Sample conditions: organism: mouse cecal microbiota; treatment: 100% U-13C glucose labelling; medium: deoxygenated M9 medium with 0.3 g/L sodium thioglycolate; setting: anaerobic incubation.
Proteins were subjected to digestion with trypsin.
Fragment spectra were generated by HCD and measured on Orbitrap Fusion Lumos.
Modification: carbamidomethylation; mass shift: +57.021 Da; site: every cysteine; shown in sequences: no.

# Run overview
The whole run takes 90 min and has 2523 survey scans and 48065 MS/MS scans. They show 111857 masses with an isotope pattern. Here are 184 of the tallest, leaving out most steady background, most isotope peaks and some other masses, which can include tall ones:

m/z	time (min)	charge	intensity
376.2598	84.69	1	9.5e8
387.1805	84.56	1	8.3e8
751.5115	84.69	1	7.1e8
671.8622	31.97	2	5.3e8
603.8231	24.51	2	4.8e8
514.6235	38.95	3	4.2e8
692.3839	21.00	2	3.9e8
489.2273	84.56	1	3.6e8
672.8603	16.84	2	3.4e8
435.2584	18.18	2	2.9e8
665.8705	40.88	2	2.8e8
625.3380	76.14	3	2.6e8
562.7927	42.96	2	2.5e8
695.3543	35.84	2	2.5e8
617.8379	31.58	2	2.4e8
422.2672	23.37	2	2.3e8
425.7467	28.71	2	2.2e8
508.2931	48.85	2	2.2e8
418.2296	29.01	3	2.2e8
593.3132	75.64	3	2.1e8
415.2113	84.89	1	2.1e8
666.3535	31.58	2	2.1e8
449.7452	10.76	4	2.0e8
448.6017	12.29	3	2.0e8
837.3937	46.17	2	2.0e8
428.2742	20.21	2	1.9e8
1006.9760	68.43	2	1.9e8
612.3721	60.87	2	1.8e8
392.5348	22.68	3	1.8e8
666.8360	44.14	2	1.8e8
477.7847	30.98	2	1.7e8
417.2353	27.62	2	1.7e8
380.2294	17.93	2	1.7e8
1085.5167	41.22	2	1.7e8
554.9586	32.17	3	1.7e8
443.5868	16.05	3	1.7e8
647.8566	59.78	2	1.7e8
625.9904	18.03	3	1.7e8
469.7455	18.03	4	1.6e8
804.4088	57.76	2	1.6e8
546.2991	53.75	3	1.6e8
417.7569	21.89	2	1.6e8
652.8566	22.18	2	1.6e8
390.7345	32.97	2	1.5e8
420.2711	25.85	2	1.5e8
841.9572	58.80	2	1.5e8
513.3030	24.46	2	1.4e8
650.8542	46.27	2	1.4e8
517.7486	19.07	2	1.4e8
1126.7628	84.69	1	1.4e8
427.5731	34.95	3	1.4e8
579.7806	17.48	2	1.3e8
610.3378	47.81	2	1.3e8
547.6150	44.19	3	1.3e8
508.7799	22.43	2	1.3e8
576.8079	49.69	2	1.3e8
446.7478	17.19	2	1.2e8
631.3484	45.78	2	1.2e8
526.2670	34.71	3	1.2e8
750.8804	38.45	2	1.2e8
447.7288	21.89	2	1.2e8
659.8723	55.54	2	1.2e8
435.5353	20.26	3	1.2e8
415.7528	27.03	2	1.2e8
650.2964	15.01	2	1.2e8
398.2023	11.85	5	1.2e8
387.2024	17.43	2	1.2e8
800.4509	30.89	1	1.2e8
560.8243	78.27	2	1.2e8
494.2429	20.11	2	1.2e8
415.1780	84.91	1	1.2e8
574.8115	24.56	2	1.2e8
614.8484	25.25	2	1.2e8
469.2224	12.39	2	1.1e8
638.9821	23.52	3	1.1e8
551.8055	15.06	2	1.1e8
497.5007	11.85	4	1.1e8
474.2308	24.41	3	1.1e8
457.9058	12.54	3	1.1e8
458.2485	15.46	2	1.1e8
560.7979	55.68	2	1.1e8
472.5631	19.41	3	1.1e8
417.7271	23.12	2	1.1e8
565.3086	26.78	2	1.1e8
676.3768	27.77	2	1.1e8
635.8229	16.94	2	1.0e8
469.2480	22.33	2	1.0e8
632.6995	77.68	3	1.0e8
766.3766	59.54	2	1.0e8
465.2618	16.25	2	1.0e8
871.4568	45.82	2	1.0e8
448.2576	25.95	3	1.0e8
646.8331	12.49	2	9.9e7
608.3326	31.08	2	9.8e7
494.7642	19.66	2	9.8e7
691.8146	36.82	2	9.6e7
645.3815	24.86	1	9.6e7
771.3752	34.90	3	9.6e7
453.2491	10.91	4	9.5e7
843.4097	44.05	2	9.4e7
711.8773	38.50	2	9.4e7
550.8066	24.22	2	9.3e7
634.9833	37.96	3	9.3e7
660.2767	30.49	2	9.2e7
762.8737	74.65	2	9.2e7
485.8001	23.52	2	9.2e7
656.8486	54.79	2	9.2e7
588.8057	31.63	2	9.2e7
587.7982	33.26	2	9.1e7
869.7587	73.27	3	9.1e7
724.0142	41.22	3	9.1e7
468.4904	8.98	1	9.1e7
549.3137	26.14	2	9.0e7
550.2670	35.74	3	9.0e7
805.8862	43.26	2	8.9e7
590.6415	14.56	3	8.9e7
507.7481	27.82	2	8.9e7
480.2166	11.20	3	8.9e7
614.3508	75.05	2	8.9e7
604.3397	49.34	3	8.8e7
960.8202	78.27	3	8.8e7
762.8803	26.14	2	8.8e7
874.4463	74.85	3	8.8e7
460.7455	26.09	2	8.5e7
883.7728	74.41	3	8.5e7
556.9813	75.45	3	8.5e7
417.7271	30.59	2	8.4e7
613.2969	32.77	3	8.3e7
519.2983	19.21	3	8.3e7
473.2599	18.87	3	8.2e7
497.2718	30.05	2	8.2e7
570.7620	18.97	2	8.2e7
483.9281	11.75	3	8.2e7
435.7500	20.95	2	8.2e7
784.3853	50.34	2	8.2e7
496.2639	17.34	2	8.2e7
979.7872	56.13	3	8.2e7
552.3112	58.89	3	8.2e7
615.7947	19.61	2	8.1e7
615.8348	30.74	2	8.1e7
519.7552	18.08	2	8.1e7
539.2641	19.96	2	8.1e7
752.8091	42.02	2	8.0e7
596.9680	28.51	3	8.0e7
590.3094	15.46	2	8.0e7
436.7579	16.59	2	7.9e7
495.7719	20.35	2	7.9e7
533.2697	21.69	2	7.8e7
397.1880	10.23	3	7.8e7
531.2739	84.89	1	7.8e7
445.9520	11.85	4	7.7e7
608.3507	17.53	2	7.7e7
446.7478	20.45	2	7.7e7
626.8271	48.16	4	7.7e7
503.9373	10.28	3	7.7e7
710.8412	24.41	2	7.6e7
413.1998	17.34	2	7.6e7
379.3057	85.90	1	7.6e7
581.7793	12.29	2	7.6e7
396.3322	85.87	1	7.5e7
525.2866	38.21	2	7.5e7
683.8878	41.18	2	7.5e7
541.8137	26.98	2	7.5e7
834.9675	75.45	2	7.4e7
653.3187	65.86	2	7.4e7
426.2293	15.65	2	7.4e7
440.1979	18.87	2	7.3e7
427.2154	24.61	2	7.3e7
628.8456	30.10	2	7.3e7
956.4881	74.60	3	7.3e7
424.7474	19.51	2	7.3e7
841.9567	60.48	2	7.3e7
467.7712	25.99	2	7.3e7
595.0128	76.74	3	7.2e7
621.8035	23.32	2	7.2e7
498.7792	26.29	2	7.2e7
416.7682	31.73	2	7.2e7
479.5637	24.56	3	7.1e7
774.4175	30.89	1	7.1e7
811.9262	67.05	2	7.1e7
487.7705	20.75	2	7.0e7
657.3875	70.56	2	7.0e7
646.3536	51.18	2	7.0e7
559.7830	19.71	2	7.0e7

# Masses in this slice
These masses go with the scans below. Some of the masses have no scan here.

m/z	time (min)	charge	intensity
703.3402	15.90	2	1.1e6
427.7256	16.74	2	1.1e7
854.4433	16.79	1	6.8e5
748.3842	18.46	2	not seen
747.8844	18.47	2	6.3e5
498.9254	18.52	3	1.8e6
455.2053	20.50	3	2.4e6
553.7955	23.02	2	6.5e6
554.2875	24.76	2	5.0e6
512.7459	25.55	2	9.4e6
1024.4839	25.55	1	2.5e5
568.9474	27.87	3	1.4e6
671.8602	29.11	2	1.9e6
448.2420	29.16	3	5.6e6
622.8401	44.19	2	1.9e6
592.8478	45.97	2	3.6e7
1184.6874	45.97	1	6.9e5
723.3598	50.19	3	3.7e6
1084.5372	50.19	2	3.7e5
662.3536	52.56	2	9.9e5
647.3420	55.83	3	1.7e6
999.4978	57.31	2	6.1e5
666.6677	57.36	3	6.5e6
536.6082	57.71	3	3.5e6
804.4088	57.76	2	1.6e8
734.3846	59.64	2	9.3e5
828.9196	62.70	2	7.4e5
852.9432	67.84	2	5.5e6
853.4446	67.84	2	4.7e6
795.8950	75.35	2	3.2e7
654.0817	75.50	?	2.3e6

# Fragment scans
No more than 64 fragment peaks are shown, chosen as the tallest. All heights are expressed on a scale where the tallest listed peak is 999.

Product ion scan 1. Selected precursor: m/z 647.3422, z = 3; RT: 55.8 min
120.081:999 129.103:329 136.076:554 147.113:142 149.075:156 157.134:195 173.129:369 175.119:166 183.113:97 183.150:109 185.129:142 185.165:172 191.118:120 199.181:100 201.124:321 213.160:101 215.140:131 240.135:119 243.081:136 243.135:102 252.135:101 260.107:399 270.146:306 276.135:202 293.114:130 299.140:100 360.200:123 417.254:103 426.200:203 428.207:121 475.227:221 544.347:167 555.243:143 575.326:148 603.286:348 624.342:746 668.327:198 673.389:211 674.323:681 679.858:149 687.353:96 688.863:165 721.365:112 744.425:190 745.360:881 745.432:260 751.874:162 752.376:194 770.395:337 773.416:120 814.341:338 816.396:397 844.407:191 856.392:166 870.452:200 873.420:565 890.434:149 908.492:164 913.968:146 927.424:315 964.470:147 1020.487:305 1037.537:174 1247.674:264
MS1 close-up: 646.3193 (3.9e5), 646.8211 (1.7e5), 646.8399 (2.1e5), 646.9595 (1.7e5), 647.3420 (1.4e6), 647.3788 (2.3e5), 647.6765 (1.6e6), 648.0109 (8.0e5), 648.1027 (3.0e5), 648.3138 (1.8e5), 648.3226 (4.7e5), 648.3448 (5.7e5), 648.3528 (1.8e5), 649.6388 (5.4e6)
Fragment matches: Imm-Y at 136.076, a2 at 173.129, y1 at 175.119, b2-H2O at 183.113, b2 at 201.124, b3-H2O at 270.146, y4 at 417.254, y6 at 575.326, y12(2+) at 624.342, y13-H2O(2+) at 679.858, y13(2+) at 688.863, y8 at 745.432, y14(2+) at 770.395, y16(2+) at 870.452, y9 at 908.492, y17(2+) at 913.968, y10 at 1037.537, y12 at 1247.674
Leading candidate: LSSLYEPIEYGLSAGGKR, 0.99

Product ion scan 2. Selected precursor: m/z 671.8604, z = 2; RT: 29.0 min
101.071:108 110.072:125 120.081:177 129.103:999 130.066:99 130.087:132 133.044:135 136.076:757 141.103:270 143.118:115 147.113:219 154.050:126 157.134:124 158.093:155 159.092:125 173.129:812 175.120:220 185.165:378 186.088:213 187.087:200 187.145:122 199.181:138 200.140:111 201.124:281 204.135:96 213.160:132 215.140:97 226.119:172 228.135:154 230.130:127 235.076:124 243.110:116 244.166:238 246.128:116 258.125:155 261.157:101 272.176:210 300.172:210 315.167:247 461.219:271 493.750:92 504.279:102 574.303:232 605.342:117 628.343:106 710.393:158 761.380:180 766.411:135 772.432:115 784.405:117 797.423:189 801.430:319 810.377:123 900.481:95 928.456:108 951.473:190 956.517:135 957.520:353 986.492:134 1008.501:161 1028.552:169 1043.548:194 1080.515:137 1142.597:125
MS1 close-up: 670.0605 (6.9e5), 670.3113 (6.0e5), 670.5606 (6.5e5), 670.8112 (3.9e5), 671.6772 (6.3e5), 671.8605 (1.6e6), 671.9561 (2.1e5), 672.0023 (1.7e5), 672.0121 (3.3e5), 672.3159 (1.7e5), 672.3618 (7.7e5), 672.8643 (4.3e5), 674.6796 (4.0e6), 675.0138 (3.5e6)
Fragment matches: Imm-Q at 101.071, y1-H2O at 129.103, y1-NH3 at 130.087, Imm-C(cam) at 133.044, y1 at 147.113, a2 at 173.129, b2 at 201.124, AGV internal at 228.135, NAG internal at 243.110, y2 at 244.166, b3 at 315.167, y4 at 461.219, y5 at 574.303, y12(2+) at 628.343, y7-NH3 at 784.405, y7 at 801.430, y9 at 957.520, y10 at 1028.552, y11 at 1142.597
Leading candidate: SINAGVQVIGCPK, 0.99

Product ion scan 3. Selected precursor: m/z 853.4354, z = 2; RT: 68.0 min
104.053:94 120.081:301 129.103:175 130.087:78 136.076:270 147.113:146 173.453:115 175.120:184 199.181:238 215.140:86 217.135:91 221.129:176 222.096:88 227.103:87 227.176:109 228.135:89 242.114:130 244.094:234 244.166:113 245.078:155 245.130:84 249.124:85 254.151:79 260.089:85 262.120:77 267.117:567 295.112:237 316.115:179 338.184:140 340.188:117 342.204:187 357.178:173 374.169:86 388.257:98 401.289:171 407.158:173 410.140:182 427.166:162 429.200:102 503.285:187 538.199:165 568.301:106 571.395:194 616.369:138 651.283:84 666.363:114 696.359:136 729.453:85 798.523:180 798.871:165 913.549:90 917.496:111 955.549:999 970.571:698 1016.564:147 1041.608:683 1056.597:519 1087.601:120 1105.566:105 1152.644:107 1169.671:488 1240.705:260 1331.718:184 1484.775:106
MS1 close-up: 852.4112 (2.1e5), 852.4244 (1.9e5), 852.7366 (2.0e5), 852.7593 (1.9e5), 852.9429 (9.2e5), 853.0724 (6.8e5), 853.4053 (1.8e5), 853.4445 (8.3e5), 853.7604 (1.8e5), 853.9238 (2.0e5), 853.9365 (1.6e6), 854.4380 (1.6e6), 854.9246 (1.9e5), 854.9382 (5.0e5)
Fragment matches: Imm-F at 120.081, y1-H2O at 129.103, y1-NH3 at 130.087, y1 at 147.113, b3-H2O at 242.114, y12(2+) at 666.363, y8 at 917.496, y9 at 1016.564, y10 at 1087.601, y12 at 1331.718
Leading candidate: TSAN[Deamidated]PFAVQEIADTLK, 0.75; or another sequence or form, 0.25

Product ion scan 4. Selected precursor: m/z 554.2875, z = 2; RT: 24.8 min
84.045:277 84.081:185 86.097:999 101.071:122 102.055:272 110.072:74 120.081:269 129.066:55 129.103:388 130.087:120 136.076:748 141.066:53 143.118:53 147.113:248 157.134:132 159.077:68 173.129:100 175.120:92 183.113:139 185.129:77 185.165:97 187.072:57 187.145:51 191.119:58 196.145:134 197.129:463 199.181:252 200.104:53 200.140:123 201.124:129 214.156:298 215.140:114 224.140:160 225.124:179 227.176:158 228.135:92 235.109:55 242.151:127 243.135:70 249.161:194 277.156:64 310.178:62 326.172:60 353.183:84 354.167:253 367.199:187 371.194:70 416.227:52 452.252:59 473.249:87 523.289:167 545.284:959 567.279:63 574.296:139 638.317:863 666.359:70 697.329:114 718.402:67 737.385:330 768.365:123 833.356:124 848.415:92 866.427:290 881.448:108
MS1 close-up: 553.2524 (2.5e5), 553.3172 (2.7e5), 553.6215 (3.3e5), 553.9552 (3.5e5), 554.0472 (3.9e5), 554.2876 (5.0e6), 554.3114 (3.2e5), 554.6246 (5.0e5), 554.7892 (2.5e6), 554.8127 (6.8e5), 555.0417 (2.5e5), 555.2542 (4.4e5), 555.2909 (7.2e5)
Fragment matches: Imm-E-H2O at 84.045, Imm-K-NH3 at 84.081, Imm-L/I at 86.097, a1 at 101.071, Imm-E at 102.055, y1-H2O at 129.103, y1-NH3 at 130.087, Imm-Y at 136.076, y1 at 147.113, a2 at 214.156, LE-CO internal at 215.140, b2-H2O at 224.140, b2-NH3 at 225.124, b2 at 242.151, LE internal at 243.135, y2 at 310.178, b3-H2O at 353.183, b3-NH3 at 354.167, y3 at 367.199, b3 at 371.194, b4-H2O at 452.252, y5 at 523.289, prec-H2O(2+) at 545.284, b5-H2O at 567.279, y6 at 638.317, y7 at 737.385, y8-H2O at 848.415, y8 at 866.427
Leading candidate: QLEVN[Deamidated]GVGYK, 0.99

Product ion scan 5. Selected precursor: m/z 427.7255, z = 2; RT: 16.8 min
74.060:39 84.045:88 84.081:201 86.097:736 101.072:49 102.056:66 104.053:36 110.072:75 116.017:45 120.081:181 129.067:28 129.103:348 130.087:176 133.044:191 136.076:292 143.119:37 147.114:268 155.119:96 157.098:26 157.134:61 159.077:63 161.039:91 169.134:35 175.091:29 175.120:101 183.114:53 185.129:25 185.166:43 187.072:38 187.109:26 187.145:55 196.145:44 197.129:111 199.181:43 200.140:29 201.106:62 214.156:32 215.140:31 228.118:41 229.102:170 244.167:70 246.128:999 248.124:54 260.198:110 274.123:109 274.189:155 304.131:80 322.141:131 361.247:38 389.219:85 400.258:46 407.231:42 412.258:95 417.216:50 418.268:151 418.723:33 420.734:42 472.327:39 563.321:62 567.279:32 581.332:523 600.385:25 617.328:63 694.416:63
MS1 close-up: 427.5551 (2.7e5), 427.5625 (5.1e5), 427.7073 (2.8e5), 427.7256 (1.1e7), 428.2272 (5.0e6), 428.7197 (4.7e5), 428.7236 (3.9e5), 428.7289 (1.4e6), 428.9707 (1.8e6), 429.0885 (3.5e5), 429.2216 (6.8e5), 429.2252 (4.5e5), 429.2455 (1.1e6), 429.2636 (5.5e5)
Fragment matches: Imm-T at 74.060, Imm-K-NH3 at 84.081, Imm-L/I at 86.097, y1-H2O at 129.103, y1-NH3 at 130.087, a1 at 133.044, Imm-Y at 136.076, y1 at 147.114, GT internal at 159.077, TI-CO internal at 187.145, TI-H2O internal at 197.129, TI internal at 215.140, a2 at 246.128, y2 at 260.198, b2 at 274.123, YGT-H2O internal at 304.131, YGT internal at 322.141, y3 at 361.247, y4-H2O at 400.258, y4 at 418.268, prec-H2O(2+) at 418.723, y5-H2O at 563.321, y5 at 581.332, y6 at 694.416
Leading candidate: CIYGTIK, 0.95

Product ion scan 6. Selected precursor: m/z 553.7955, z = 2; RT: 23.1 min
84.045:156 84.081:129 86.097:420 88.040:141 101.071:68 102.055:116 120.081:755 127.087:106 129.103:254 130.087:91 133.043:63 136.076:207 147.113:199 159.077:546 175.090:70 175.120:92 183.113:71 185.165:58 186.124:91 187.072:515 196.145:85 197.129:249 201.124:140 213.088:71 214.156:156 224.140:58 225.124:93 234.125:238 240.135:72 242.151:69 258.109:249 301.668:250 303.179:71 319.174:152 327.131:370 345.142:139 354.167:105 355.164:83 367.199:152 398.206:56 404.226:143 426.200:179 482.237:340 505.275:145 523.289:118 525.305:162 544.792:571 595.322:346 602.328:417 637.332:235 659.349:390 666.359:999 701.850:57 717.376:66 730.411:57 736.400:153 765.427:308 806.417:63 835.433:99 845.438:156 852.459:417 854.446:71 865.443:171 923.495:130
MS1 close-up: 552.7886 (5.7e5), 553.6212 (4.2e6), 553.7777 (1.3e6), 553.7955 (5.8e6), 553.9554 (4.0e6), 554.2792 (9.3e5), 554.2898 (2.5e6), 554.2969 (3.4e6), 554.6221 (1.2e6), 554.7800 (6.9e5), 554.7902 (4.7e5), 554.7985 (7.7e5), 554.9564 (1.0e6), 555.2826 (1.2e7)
Compared with scan 4, this peptide measures about 0.98 Da lighter. Shared peaks include that scan's b2, y1, y3 and y5. Moved by the same mass: that scan's y6 to 637.332, y7 to 736.400, y8 to 865.443.
Fragment matches: Imm-E-H2O at 84.045, Imm-K-NH3 at 84.081, Imm-L/I at 86.097, a1 at 101.071, Imm-E at 102.055, y1-H2O at 129.103, y1-NH3 at 130.087, Imm-Y at 136.076, y1 at 147.113, a2 at 214.156, b2-H2O at 224.140, b2-NH3 at 225.124, b2 at 242.151, y6(2+) at 319.174, b3-NH3 at 354.167, y3 at 367.199, y5 at 523.289, prec-H2O(2+) at 544.792, y6 at 637.332, y7 at 736.400, y8 at 865.443
Leading candidate: QLEVNGVGYK, 0.99
Looks chimeric with: KPEGLPSGSFGPTTAGR, charge 3, m/z 553.62; its peaks: y1 at 175.120, y3 at 303.179, y4 at 404.226, y5 at 505.275, b5 at 525.305, y6 at 602.328, y7 at 659.349, y8 at 806.417

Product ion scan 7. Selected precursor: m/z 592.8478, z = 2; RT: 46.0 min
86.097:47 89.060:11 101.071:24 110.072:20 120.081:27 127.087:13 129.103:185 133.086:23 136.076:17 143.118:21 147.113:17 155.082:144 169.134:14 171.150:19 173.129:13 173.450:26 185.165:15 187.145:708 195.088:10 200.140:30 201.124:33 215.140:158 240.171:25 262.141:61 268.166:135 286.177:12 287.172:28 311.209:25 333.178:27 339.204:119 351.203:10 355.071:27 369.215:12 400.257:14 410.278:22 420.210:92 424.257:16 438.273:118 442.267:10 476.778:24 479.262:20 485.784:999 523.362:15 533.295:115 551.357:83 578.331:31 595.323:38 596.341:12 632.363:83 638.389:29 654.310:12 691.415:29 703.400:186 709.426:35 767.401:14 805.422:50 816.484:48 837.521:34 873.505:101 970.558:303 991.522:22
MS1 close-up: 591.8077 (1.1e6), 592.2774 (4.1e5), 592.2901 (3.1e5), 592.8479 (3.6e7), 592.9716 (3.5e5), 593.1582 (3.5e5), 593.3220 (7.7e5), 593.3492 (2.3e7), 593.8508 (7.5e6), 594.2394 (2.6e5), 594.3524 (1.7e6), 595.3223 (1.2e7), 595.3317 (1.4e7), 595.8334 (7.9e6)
Fragment matches: Imm-L/I at 86.097, PG-CO internal at 127.087, PG internal at 155.082, IS-CO internal at 173.129, a2 at 187.145, AK internal at 200.140, IS internal at 201.124, b2 at 215.140, y2 at 262.141, LPG internal at 268.166, SAK internal at 287.172, y3 at 333.178, PGIA internal at 339.204, b4-H2O at 351.203, b4 at 369.215, ISAK internal at 400.257, y4 at 420.210, PGIAV internal at 438.273, y10-H2O(2+) at 476.778, y10(2+) at 485.784, y5 at 533.295, PGIAVI internal at 551.357, y6 at 632.363, y7 at 703.400, y8 at 816.484, y9 at 873.505, y10 at 970.558
Leading candidate: TLPGIAVISAKD, 0.99

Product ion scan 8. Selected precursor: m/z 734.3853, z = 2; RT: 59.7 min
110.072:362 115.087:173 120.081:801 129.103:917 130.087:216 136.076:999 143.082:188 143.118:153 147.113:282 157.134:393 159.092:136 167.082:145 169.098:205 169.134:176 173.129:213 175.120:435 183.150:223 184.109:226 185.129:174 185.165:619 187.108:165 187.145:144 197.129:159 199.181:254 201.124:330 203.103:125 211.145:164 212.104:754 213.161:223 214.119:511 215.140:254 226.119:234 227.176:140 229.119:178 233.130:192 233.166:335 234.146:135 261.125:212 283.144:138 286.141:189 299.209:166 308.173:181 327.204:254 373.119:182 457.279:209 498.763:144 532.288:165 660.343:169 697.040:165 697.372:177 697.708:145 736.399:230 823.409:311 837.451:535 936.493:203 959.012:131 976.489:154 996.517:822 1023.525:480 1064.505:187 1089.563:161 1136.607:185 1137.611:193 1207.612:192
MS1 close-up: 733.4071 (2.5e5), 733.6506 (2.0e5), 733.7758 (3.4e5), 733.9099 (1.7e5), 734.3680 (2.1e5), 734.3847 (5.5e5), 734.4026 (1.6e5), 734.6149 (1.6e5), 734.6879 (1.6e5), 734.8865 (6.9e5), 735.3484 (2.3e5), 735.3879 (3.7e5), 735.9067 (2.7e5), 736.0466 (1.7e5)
Fragment matches: Imm-F at 120.081, Imm-Y at 136.076, y1 at 175.120, a2 at 233.166, VEG internal at 286.141, y8(2+) at 498.763, y6 at 736.399, b8-H2O at 976.489, y8 at 996.517, y10 at 1207.612
Leading candidate: FLPNPYYVEGLR, 0.90

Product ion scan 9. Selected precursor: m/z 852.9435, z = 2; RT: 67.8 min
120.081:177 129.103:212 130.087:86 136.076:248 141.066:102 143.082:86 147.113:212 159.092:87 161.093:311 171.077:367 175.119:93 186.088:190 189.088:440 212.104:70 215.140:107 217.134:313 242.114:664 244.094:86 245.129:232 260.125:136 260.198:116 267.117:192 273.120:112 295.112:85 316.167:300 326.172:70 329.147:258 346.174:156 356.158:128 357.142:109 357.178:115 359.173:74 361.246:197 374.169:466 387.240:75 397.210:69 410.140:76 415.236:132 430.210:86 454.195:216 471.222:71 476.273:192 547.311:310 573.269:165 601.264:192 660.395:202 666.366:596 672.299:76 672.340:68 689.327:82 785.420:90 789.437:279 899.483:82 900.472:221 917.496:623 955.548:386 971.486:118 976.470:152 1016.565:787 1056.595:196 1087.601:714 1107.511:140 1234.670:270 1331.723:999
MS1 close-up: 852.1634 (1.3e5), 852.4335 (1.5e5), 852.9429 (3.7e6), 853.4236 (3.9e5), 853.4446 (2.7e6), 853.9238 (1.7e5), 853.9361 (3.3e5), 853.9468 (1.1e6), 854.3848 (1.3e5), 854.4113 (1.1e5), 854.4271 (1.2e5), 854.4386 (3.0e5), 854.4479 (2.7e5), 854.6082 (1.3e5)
Fragment matches: Imm-F at 120.081, y1-H2O at 129.103, y1-NH3 at 130.087, y1 at 147.113, a2 at 161.093, b2-H2O at 171.077, AN internal at 186.088, b2 at 189.088, NP internal at 212.104, TL internal at 215.140, PF-CO internal at 217.134, b3-H2O at 242.114, PF internal at 245.129, b3 at 260.125, y2 at 260.198, SAN internal at 273.120, PFA internal at 316.167, a4 at 346.174, b4-H2O at 356.158, b4-NH3 at 357.142, VQE internal at 357.178, NPF internal at 359.173, y3 at 361.246, b4 at 374.169, PFAV internal at 415.236, ANPF internal at 430.210, b5-NH3 at 454.195, b5 at 471.222, y4 at 476.273, y5 at 547.311, b6-NH3 at 601.264, y6 at 660.395, y12(2+) at 666.366, b7-NH3 at 672.299, PFAVQE internal at 672.340, b7 at 689.327, y7 at 789.437, y8-H2O at 899.483, y8-NH3 at 900.472, y8 at 917.496, y9 at 1016.565, y10 at 1087.601, y11 at 1234.670, y12 at 1331.723
Leading candidate: TSANPFAVQEIADTLK, 0.99

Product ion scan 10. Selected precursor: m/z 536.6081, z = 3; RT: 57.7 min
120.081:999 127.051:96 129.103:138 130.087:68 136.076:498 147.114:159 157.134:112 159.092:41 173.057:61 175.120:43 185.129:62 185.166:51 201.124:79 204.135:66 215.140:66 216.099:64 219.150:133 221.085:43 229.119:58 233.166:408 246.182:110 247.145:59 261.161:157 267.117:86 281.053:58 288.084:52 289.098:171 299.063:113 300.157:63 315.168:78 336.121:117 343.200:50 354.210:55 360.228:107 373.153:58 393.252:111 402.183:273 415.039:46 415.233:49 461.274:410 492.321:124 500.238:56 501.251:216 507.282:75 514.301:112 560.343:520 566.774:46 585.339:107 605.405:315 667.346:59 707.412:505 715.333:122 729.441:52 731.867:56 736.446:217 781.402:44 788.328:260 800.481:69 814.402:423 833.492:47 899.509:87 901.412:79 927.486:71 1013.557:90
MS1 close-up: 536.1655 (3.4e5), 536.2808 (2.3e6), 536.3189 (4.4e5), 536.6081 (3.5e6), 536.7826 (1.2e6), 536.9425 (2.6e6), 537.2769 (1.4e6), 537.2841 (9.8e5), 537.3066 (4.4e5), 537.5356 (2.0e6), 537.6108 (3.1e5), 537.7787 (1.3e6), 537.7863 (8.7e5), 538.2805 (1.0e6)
Fragment matches: Imm-F at 120.081, y1-H2O at 129.103, y1-NH3 at 130.087, y1 at 147.114, GD internal at 173.057, VT internal at 201.124, TN internal at 216.099, FV-CO internal at 219.150, DL internal at 229.119, LF-CO internal at 233.166, y2 at 246.182, FV internal at 247.145, LF internal at 261.161, GDD internal at 288.084, b2 at 289.098, VTN internal at 315.168, y3-NH3 at 343.200, y6(2+) at 354.210, y3 at 360.228, b3 at 402.183, y4 at 461.274, b4 at 501.251, y5 at 560.343, y6 at 707.412, b7 at 788.328, b8 at 901.412
Leading candidate: CQLVGDDLFVTNVK, 0.99

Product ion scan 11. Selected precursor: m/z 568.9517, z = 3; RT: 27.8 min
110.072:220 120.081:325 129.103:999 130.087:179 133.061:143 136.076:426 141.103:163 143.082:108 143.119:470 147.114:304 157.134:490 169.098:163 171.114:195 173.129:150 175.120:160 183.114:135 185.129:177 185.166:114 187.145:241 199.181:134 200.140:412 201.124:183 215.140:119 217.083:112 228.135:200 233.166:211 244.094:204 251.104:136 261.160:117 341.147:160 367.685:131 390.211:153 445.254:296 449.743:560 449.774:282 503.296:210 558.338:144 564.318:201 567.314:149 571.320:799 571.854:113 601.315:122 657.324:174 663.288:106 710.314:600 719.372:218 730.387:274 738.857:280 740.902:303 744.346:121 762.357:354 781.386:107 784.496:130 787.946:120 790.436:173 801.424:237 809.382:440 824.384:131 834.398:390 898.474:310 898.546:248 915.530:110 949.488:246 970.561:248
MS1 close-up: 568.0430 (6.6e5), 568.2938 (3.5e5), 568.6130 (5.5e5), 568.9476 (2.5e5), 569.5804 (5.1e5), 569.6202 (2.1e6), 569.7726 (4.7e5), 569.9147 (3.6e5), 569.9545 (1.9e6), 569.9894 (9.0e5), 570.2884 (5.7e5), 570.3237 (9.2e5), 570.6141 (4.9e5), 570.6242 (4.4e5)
Fragment matches: y1 at 175.120, y9(2+) at 449.743, y6 at 601.315, y8 at 801.424, y9 at 898.474
Leading candidate: QAGGGAGPPNPSLNGSAPR, 0.60; or another sequence or form, 0.40

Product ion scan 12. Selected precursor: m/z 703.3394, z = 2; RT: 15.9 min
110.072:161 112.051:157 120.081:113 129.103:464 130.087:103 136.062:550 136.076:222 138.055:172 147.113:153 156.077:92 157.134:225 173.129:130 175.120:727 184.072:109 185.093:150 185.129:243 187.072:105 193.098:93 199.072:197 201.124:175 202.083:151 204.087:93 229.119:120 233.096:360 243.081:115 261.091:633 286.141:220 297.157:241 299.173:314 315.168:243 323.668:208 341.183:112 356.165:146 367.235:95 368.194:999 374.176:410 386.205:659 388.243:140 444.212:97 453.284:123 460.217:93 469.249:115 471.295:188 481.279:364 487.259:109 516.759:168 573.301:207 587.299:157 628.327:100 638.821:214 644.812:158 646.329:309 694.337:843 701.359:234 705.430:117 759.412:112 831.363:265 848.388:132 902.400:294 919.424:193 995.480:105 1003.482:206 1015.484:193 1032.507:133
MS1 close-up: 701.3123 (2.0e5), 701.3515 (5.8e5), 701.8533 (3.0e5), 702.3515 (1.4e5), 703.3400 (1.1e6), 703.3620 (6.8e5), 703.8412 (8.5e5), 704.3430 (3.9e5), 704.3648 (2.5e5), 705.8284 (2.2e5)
Fragment matches: y1 at 175.120, a2 at 233.096, b2-H2O at 243.081, b2 at 261.091, b3-H2O at 356.165, b3 at 374.176, y3 at 388.243, y8(2+) at 460.217, b4-H2O at 469.249, b4 at 487.259, y9(2+) at 516.759, y10(2+) at 573.301, y11(2+) at 638.821, y5 at 646.329, prec-H2O(2+) at 694.337, y7-NH3 at 831.363, y7 at 848.388, y8-NH3 at 902.400, y8 at 919.424, y9-NH3 at 1015.484, y9 at 1032.507
Leading candidate: EMILASDEEGRR, 0.75; or another sequence or form, 0.25

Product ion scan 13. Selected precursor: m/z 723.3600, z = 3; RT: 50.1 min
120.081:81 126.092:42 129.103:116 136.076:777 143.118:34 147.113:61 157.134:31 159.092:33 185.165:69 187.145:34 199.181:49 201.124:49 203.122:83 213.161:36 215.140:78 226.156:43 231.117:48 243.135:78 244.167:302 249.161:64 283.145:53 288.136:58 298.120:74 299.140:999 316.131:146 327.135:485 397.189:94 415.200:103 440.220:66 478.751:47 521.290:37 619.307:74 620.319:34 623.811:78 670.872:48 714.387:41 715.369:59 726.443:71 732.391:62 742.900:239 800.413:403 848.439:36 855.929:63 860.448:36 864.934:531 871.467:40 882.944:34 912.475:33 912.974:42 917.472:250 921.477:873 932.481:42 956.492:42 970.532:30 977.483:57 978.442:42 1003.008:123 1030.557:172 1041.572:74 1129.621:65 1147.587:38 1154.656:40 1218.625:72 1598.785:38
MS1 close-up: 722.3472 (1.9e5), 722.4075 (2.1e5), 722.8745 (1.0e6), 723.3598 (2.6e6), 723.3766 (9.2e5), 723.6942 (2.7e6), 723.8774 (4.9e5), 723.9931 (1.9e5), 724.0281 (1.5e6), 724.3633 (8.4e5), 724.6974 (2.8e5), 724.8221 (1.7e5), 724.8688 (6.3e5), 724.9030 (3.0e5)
Fragment matches: y1-H2O at 129.103, Imm-Y at 136.076, y1 at 147.113, Imm-W at 159.092, LE-CO internal at 215.140, y2-H2O at 226.156, LE internal at 243.135, y2 at 244.167, a2 at 299.140, b2 at 327.135, b3 at 440.220, y10(2+) at 521.290, y12(2+) at 670.872, y13(2+) at 714.387, y7 at 715.369, y14(2+) at 742.900, y15(2+) at 800.413, y16-H2O(2+) at 855.929, y16(2+) at 864.934, y8 at 871.467, y17-H2O(2+) at 912.475, y17-H2O(2+) isotope at 912.974, y17(2+) at 921.477, y9 at 970.532, y18(2+) at 1003.008, y10 at 1041.572, y11 at 1154.656
Leading candidate: YYLEDGSWIAVRPSGTEPK, 0.99
Looks chimeric with: EWVLGQLSEANAK, charge 2, m/z 722.87; its peaks: b2 at 316.131, b3 at 415.200, y6 at 619.307, y7 at 732.391, y8 at 860.448, y9 at 917.472, y10 at 1030.557, y11 at 1129.621

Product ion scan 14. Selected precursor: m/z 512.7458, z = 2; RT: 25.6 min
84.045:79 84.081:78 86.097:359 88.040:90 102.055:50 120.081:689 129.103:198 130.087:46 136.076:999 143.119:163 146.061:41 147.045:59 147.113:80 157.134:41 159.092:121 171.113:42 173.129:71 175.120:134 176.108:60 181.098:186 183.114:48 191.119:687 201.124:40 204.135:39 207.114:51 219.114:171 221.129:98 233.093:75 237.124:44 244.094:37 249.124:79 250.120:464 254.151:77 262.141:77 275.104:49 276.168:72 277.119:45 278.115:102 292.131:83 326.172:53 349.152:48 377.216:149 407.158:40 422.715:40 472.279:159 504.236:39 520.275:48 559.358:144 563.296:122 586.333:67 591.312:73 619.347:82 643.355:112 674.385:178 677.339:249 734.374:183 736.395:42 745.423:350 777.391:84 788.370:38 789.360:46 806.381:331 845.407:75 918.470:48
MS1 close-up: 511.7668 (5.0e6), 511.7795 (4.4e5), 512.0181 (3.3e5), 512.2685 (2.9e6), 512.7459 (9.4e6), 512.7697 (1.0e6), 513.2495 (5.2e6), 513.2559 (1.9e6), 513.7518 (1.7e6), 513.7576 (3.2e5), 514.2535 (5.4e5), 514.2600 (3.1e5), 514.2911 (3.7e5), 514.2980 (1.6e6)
Fragment matches: Imm-E-H2O at 84.045, Imm-E at 102.055, Imm-F at 120.081, Imm-W at 159.092, y1 at 175.120, a2 at 191.119, b2 at 219.114, y2 at 276.168, y3 at 377.216, prec-NH3(2+) at 504.236, y4 at 563.296, y5 at 677.339, y6-H2O at 788.370, y6-NH3 at 789.360, y6 at 806.381
Leading candidate: AFENWTTR, 0.99

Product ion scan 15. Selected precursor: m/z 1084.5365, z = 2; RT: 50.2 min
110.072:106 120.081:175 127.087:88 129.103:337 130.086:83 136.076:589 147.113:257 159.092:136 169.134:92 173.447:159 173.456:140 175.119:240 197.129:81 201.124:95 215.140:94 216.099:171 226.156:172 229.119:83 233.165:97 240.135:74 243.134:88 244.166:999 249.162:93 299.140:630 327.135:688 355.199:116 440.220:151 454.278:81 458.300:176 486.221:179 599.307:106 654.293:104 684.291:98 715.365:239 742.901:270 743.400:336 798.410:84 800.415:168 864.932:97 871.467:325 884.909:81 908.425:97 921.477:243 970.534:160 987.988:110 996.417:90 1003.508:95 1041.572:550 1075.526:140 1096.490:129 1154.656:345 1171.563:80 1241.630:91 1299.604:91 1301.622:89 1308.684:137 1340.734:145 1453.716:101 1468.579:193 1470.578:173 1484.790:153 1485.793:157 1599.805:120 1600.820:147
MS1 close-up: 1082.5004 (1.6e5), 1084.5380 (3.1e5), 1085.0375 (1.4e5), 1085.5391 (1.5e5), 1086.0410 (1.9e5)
Same neutral mass as scan 13, in a different charge state and at about the same time. Recurring here: that scan's y8, y9, y10, y11, y14(2+), y15(2+), y16(2+) and y17(2+).
Fragment matches: y1-H2O at 129.103, y1-NH3 at 130.086, Imm-Y at 136.076, y1 at 147.113, Imm-W at 159.092, LE-CO internal at 215.140, y2-H2O at 226.156, LE internal at 243.134, y2 at 244.166, a2 at 299.140, b2 at 327.135, y3-H2O at 355.199, b3 at 440.220, b5 at 684.291, y7 at 715.365, y14(2+) at 742.901, y14(2+) isotope at 743.400, y15(2+) at 800.415, y16(2+) at 864.932, y8 at 871.467, y17(2+) at 921.477, y9 at 970.534, b8-H2O at 996.417, y10 at 1041.572, prec-H2O(2+) at 1075.526, y11 at 1154.656, y12 at 1340.734, b12 at 1453.716, y14 at 1484.790, y14 isotope at 1485.793, y15 at 1599.805, y15 isotope at 1600.820
Leading candidate: YYLEDGSWIAVRPSGTEPK, 0.99

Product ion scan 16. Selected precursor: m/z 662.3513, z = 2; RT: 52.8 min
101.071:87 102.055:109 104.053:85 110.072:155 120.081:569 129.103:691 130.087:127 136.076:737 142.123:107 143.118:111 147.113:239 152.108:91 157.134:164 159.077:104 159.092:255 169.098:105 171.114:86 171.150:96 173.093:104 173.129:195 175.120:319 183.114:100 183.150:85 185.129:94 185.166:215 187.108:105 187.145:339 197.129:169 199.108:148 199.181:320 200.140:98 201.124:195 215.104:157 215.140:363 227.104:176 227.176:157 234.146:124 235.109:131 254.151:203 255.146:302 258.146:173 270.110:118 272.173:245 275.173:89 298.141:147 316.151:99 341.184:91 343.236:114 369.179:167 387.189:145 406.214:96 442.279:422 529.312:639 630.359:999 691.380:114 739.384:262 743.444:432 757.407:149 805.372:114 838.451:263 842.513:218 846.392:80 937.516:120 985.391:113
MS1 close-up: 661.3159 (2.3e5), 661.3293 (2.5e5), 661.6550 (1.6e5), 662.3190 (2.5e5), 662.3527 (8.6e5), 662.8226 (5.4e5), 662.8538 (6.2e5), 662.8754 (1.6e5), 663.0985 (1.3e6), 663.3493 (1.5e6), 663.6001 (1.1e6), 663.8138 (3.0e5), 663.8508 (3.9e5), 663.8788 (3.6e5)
Fragment matches: Imm-Q at 101.071, Imm-M at 104.053, y1-H2O at 129.103, y1-NH3 at 130.087, Imm-Y at 136.076, y1 at 147.113, a2 at 187.108, b2 at 215.104, y2-NH3 at 258.146, y2 at 275.173, b3-H2O at 298.141, b3 at 316.151, b4-H2O at 369.179, b4 at 387.189, y3 at 406.214, y6 at 739.384, y7 at 838.451, y8 at 937.516
Leading candidate: VDTAVVGYLMQK, 0.99

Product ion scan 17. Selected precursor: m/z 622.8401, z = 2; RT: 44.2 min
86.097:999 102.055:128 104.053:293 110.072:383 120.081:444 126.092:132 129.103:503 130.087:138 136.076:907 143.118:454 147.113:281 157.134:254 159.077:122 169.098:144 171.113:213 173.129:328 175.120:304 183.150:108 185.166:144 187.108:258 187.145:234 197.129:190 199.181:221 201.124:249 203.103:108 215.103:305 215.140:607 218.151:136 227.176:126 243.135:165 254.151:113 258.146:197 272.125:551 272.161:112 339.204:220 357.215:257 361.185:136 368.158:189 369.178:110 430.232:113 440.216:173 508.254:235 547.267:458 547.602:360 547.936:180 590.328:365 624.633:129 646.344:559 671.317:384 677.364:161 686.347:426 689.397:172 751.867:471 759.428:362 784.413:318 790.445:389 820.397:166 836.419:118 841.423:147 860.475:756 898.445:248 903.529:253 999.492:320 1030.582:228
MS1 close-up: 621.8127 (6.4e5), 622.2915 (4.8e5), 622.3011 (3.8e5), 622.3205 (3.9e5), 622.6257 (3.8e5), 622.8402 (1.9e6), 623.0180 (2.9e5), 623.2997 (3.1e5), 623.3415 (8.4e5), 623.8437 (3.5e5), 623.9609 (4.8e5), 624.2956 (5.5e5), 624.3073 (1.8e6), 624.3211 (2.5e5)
Fragment matches: Imm-L/I at 86.097, Imm-E at 102.055, y1-H2O at 129.103, y1-NH3 at 130.087, y1 at 147.113, a2 at 187.108, b2 at 215.103, GLT-H2O internal at 254.151, y2-H2O at 258.146, b3 at 272.125, GLT internal at 272.161, y6 at 646.344, y7 at 759.428, y8 at 860.475, y10 at 1030.582
Leading candidate: VDGLTLGEAIEK, 0.99

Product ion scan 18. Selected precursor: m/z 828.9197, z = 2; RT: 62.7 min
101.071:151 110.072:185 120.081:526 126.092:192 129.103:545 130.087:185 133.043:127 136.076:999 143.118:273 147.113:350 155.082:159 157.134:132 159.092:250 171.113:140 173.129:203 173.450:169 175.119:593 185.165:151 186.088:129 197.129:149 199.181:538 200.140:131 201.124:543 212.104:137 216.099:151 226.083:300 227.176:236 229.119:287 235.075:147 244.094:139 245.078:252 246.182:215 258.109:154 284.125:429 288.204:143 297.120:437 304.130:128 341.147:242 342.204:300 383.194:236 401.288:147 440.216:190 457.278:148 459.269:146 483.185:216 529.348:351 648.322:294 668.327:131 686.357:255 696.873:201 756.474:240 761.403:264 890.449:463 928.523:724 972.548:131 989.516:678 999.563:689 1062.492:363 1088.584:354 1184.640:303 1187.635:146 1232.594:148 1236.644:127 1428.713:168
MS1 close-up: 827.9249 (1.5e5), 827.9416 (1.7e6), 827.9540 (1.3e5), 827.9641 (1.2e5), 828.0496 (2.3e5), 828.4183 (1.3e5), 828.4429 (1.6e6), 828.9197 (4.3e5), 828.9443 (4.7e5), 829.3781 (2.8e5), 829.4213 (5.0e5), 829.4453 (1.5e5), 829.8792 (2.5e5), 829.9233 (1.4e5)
Fragment matches: y1-H2O at 129.103, y1-NH3 at 130.087, y1 at 147.113, a2 at 201.124, GPG internal at 212.104, b2 at 229.119, y2 at 246.182, PGE internal at 284.125, GPGE internal at 341.147, VEI internal at 342.204, b4 at 383.194, b5 at 440.216, y6 at 648.322, b7 at 668.327, y13(2+) at 686.357, y7 at 761.403, y8 at 890.449, y9 at 989.516, y10 at 1088.584
Leading candidate: DLGPGEVVEITADDVK, 0.99

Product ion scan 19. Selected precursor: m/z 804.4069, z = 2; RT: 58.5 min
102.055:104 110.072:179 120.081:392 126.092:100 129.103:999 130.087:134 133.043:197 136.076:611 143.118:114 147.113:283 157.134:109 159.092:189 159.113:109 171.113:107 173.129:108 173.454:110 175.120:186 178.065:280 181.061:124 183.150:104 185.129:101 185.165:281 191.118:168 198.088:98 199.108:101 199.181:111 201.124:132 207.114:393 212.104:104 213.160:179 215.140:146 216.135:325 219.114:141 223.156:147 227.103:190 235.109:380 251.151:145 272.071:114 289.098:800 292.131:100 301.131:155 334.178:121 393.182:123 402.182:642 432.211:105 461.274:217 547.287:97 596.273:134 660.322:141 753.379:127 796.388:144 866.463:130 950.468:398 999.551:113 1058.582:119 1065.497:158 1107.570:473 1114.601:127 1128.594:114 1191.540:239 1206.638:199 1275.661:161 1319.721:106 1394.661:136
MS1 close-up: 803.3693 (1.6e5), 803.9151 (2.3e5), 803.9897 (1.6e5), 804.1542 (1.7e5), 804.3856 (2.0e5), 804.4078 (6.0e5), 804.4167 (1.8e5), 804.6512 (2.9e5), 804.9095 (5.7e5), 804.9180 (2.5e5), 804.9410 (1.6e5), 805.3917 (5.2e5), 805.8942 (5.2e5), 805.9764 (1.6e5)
Same neutral mass as scan 10, at another charge. Shared peaks include that scan's b2, b3, y1 and y4.
Fragment matches: Imm-F at 120.081, y1-H2O at 129.103, y1-NH3 at 130.087, a1 at 133.043, y1 at 147.113, b2-NH3 at 272.071, b2 at 289.098, b3 at 402.182, y4 at 461.274, y10 at 1107.570, y11 at 1206.638, y12 at 1319.721
Leading candidate: CQLVGDDLFVTNVK, 0.90
Looks chimeric with: SKTDIDPFEAIMDK, charge 2, m/z 805.39; its peaks: b2 at 216.135, y3 at 393.182, b4 at 432.211, b6 at 660.322, y8 at 950.468, y9 at 1065.497, y12 at 1394.661

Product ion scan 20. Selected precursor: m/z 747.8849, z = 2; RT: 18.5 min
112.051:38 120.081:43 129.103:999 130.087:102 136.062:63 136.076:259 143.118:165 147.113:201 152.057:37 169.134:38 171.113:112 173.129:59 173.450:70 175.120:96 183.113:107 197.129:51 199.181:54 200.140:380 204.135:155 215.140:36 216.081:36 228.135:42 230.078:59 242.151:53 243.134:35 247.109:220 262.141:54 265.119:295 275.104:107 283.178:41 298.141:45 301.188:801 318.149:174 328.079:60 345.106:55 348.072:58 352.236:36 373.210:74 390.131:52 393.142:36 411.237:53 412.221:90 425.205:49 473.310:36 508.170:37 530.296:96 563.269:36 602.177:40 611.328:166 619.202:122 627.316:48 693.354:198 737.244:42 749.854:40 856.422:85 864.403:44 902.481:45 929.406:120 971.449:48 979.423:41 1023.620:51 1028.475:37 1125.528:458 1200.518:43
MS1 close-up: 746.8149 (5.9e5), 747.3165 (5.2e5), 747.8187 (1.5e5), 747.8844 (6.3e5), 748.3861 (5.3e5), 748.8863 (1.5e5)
Fragment matches: y1-H2O at 129.103, y1-NH3 at 130.087, Imm-Y at 136.076, a2 at 143.118, y1 at 147.113, b2 at 171.113, b3 at 242.151, y2 at 262.141, b4-H2O at 352.236, y3 at 425.205, y10(2+) at 563.269, y11(2+) at 627.316, y8 at 929.406, y9 at 1028.475, y10 at 1125.528
Leading candidate: GLAKPVGSMTQYDK, 0.99
Looks chimeric with: EYDNDYYTQPGK, charge 2, m/z 746.81; its peaks: y2 at 204.135, y3 at 301.188, y5 at 530.296, y7 at 856.422, y8 at 971.449, y10 at 1200.518

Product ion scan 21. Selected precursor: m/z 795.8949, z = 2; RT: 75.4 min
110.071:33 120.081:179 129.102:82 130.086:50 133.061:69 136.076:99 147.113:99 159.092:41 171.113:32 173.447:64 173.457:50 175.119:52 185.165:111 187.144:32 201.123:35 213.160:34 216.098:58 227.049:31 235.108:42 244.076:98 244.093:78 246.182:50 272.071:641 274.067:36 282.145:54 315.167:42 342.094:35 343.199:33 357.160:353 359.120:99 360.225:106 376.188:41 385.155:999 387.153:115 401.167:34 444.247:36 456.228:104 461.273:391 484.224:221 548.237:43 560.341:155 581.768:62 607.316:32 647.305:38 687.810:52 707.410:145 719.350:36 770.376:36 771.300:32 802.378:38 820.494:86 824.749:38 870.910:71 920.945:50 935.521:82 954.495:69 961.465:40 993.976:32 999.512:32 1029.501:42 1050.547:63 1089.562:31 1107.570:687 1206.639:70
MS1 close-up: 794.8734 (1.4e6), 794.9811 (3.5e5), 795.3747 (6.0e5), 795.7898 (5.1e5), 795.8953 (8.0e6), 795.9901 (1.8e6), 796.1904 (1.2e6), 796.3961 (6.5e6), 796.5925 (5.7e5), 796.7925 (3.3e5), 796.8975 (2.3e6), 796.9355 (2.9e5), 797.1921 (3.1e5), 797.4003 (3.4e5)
Against scan 19, this peptide measures about 17.02 Da lighter. The peaks in common include scan 19's y1, y4, y10 and y11. Moved by the same mass: scan 19's b2 to 272.071, b3 to 385.155.
Fragment matches: Imm-F at 120.081, y1-H2O at 129.102, y1-NH3 at 130.086, y1 at 147.113, LV-CO internal at 185.165, VT internal at 201.123, LV internal at 213.160, TN internal at 216.098, a2 at 244.076, y2 at 246.182, b2 at 272.071, VTN internal at 315.167, y3-NH3 at 343.199, a3 at 357.160, y3 at 360.225, DLF internal at 376.188, b3 at 385.155, VGDD internal at 387.153, GDDL internal at 401.167, y4-NH3 at 444.247, a4 at 456.228, y4 at 461.273, b4 at 484.224, y5 at 560.341, y6 at 707.410, b7 at 771.300, y7 at 820.494, y8 at 935.521, y9 at 1050.547, y10-H2O at 1089.562, y10 at 1107.570, y11 at 1206.639
Leading candidate: CQ[Ammonia-loss]LVGDDLFVTNVK, 0.75; or another sequence or form, 0.25

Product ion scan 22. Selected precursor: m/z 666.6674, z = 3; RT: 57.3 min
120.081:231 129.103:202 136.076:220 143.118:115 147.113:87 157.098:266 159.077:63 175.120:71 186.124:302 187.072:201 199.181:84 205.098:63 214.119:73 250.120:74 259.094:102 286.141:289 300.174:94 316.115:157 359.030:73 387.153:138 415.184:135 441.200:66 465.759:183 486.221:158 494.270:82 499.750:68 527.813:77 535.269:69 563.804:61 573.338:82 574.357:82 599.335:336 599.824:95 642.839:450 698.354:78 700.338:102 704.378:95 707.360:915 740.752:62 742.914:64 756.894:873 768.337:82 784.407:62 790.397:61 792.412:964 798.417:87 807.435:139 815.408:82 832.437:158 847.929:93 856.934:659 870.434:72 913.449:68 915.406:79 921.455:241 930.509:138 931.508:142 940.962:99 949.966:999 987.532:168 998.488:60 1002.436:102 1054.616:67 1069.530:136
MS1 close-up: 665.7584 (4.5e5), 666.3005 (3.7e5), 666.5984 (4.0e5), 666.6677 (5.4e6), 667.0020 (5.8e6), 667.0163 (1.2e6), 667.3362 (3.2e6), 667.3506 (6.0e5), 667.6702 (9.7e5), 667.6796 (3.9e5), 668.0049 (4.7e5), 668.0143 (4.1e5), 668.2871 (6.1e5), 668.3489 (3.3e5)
Fragment matches: a2 at 129.103, b2 at 157.098, SA internal at 159.077, y1 at 175.120, GE internal at 187.072, EE internal at 259.094, b3 at 286.141, y5(2+) at 300.174, GEE internal at 316.115, GEEA internal at 387.153, b4 at 415.184, b5 at 486.221, y10(2+) at 563.804, y5 at 599.335, y12(2+) at 642.839, y13-H2O(2+) at 698.354, y13(2+) at 707.360, y14(2+) at 756.894, y15(2+) at 792.412, y16-H2O(2+) at 847.929, y16(2+) at 856.934, y17(2+) at 921.455, y18-H2O(2+) at 940.962, y18(2+) at 949.966
Leading candidate: VGEEAVESAIEAVDGNRPR, 0.99
Looks chimeric with: NVPCTVIEVGPCVVTQVK, charge 3, m/z 667.02; its peaks: y1 at 147.113, b2 at 214.119, y5 at 574.357, b7 at 784.407, b8 at 913.449, y8 at 930.509, y9 at 987.532

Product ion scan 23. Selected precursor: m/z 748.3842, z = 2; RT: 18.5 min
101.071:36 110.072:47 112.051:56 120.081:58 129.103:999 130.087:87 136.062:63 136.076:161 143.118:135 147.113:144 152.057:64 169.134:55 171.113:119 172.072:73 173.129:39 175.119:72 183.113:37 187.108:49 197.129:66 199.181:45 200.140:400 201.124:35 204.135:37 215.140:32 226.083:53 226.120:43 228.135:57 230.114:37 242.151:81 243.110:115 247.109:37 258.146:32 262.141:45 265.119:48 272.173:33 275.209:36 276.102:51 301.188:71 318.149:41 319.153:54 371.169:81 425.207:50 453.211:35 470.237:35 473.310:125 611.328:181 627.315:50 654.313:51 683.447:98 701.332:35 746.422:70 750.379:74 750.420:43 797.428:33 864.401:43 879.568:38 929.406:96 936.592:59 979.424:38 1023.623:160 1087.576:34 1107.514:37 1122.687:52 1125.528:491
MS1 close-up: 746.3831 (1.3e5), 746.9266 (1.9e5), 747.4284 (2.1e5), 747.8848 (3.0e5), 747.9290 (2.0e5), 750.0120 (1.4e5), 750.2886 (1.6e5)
Fragment matches: Imm-Q at 101.071, y1-H2O at 129.103, y1-NH3 at 130.087, Imm-Y at 136.076, a2 at 143.118, y1 at 147.113, b2 at 171.113, b3 at 242.151, y2 at 262.141, GSM internal at 276.102, y3 at 425.207, y11(2+) at 627.315, y5 at 654.313, y8 at 929.406, y10-H2O at 1107.514, y10 at 1125.528
Leading candidate: GLAKPVGSMTQYDK picked at isotope +1, 0.99

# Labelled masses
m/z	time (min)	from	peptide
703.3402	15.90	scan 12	EMILASDEEGRR (uncertain)
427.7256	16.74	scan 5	CIYGTIK
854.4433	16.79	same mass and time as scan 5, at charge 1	CIYGTIK
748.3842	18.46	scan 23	GLAKPVGSMTQYDK picked at isotope +1
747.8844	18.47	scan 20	GLAKPVGSMTQYDK
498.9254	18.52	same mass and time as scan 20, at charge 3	GLAKPVGSMTQYDK
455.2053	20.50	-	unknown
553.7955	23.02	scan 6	QLEVNGVGYK
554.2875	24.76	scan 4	QLEVN[Deamidated]GVGYK
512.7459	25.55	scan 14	AFENWTTR
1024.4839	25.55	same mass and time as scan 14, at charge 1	AFENWTTR
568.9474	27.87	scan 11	QAGGGAGPPNPSLNGSAPR (uncertain)
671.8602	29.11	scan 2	SINAGVQVIGCPK
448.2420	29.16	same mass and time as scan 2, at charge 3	SINAGVQVIGCPK
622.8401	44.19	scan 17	VDGLTLGEAIEK
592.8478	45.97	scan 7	TLPGIAVISAKD
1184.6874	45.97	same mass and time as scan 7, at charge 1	TLPGIAVISAKD
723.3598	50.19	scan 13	YYLEDGSWIAVRPSGTEPK
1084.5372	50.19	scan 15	YYLEDGSWIAVRPSGTEPK
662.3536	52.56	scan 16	VDTAVVGYLMQK
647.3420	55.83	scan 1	LSSLYEPIEYGLSAGGKR
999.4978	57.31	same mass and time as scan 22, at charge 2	VGEEAVESAIEAVDGNRPR
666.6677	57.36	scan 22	VGEEAVESAIEAVDGNRPR
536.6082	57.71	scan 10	CQLVGDDLFVTNVK
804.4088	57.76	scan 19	CQLVGDDLFVTNVK
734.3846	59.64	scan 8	FLPNPYYVEGLR
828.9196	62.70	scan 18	DLGPGEVVEITADDVK
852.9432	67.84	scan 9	TSANPFAVQEIADTLK
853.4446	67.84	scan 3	TSAN[Deamidated]PFAVQEIADTLK (uncertain)
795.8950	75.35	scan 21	CQ[Ammonia-loss]LVGDDLFVTNVK (uncertain)
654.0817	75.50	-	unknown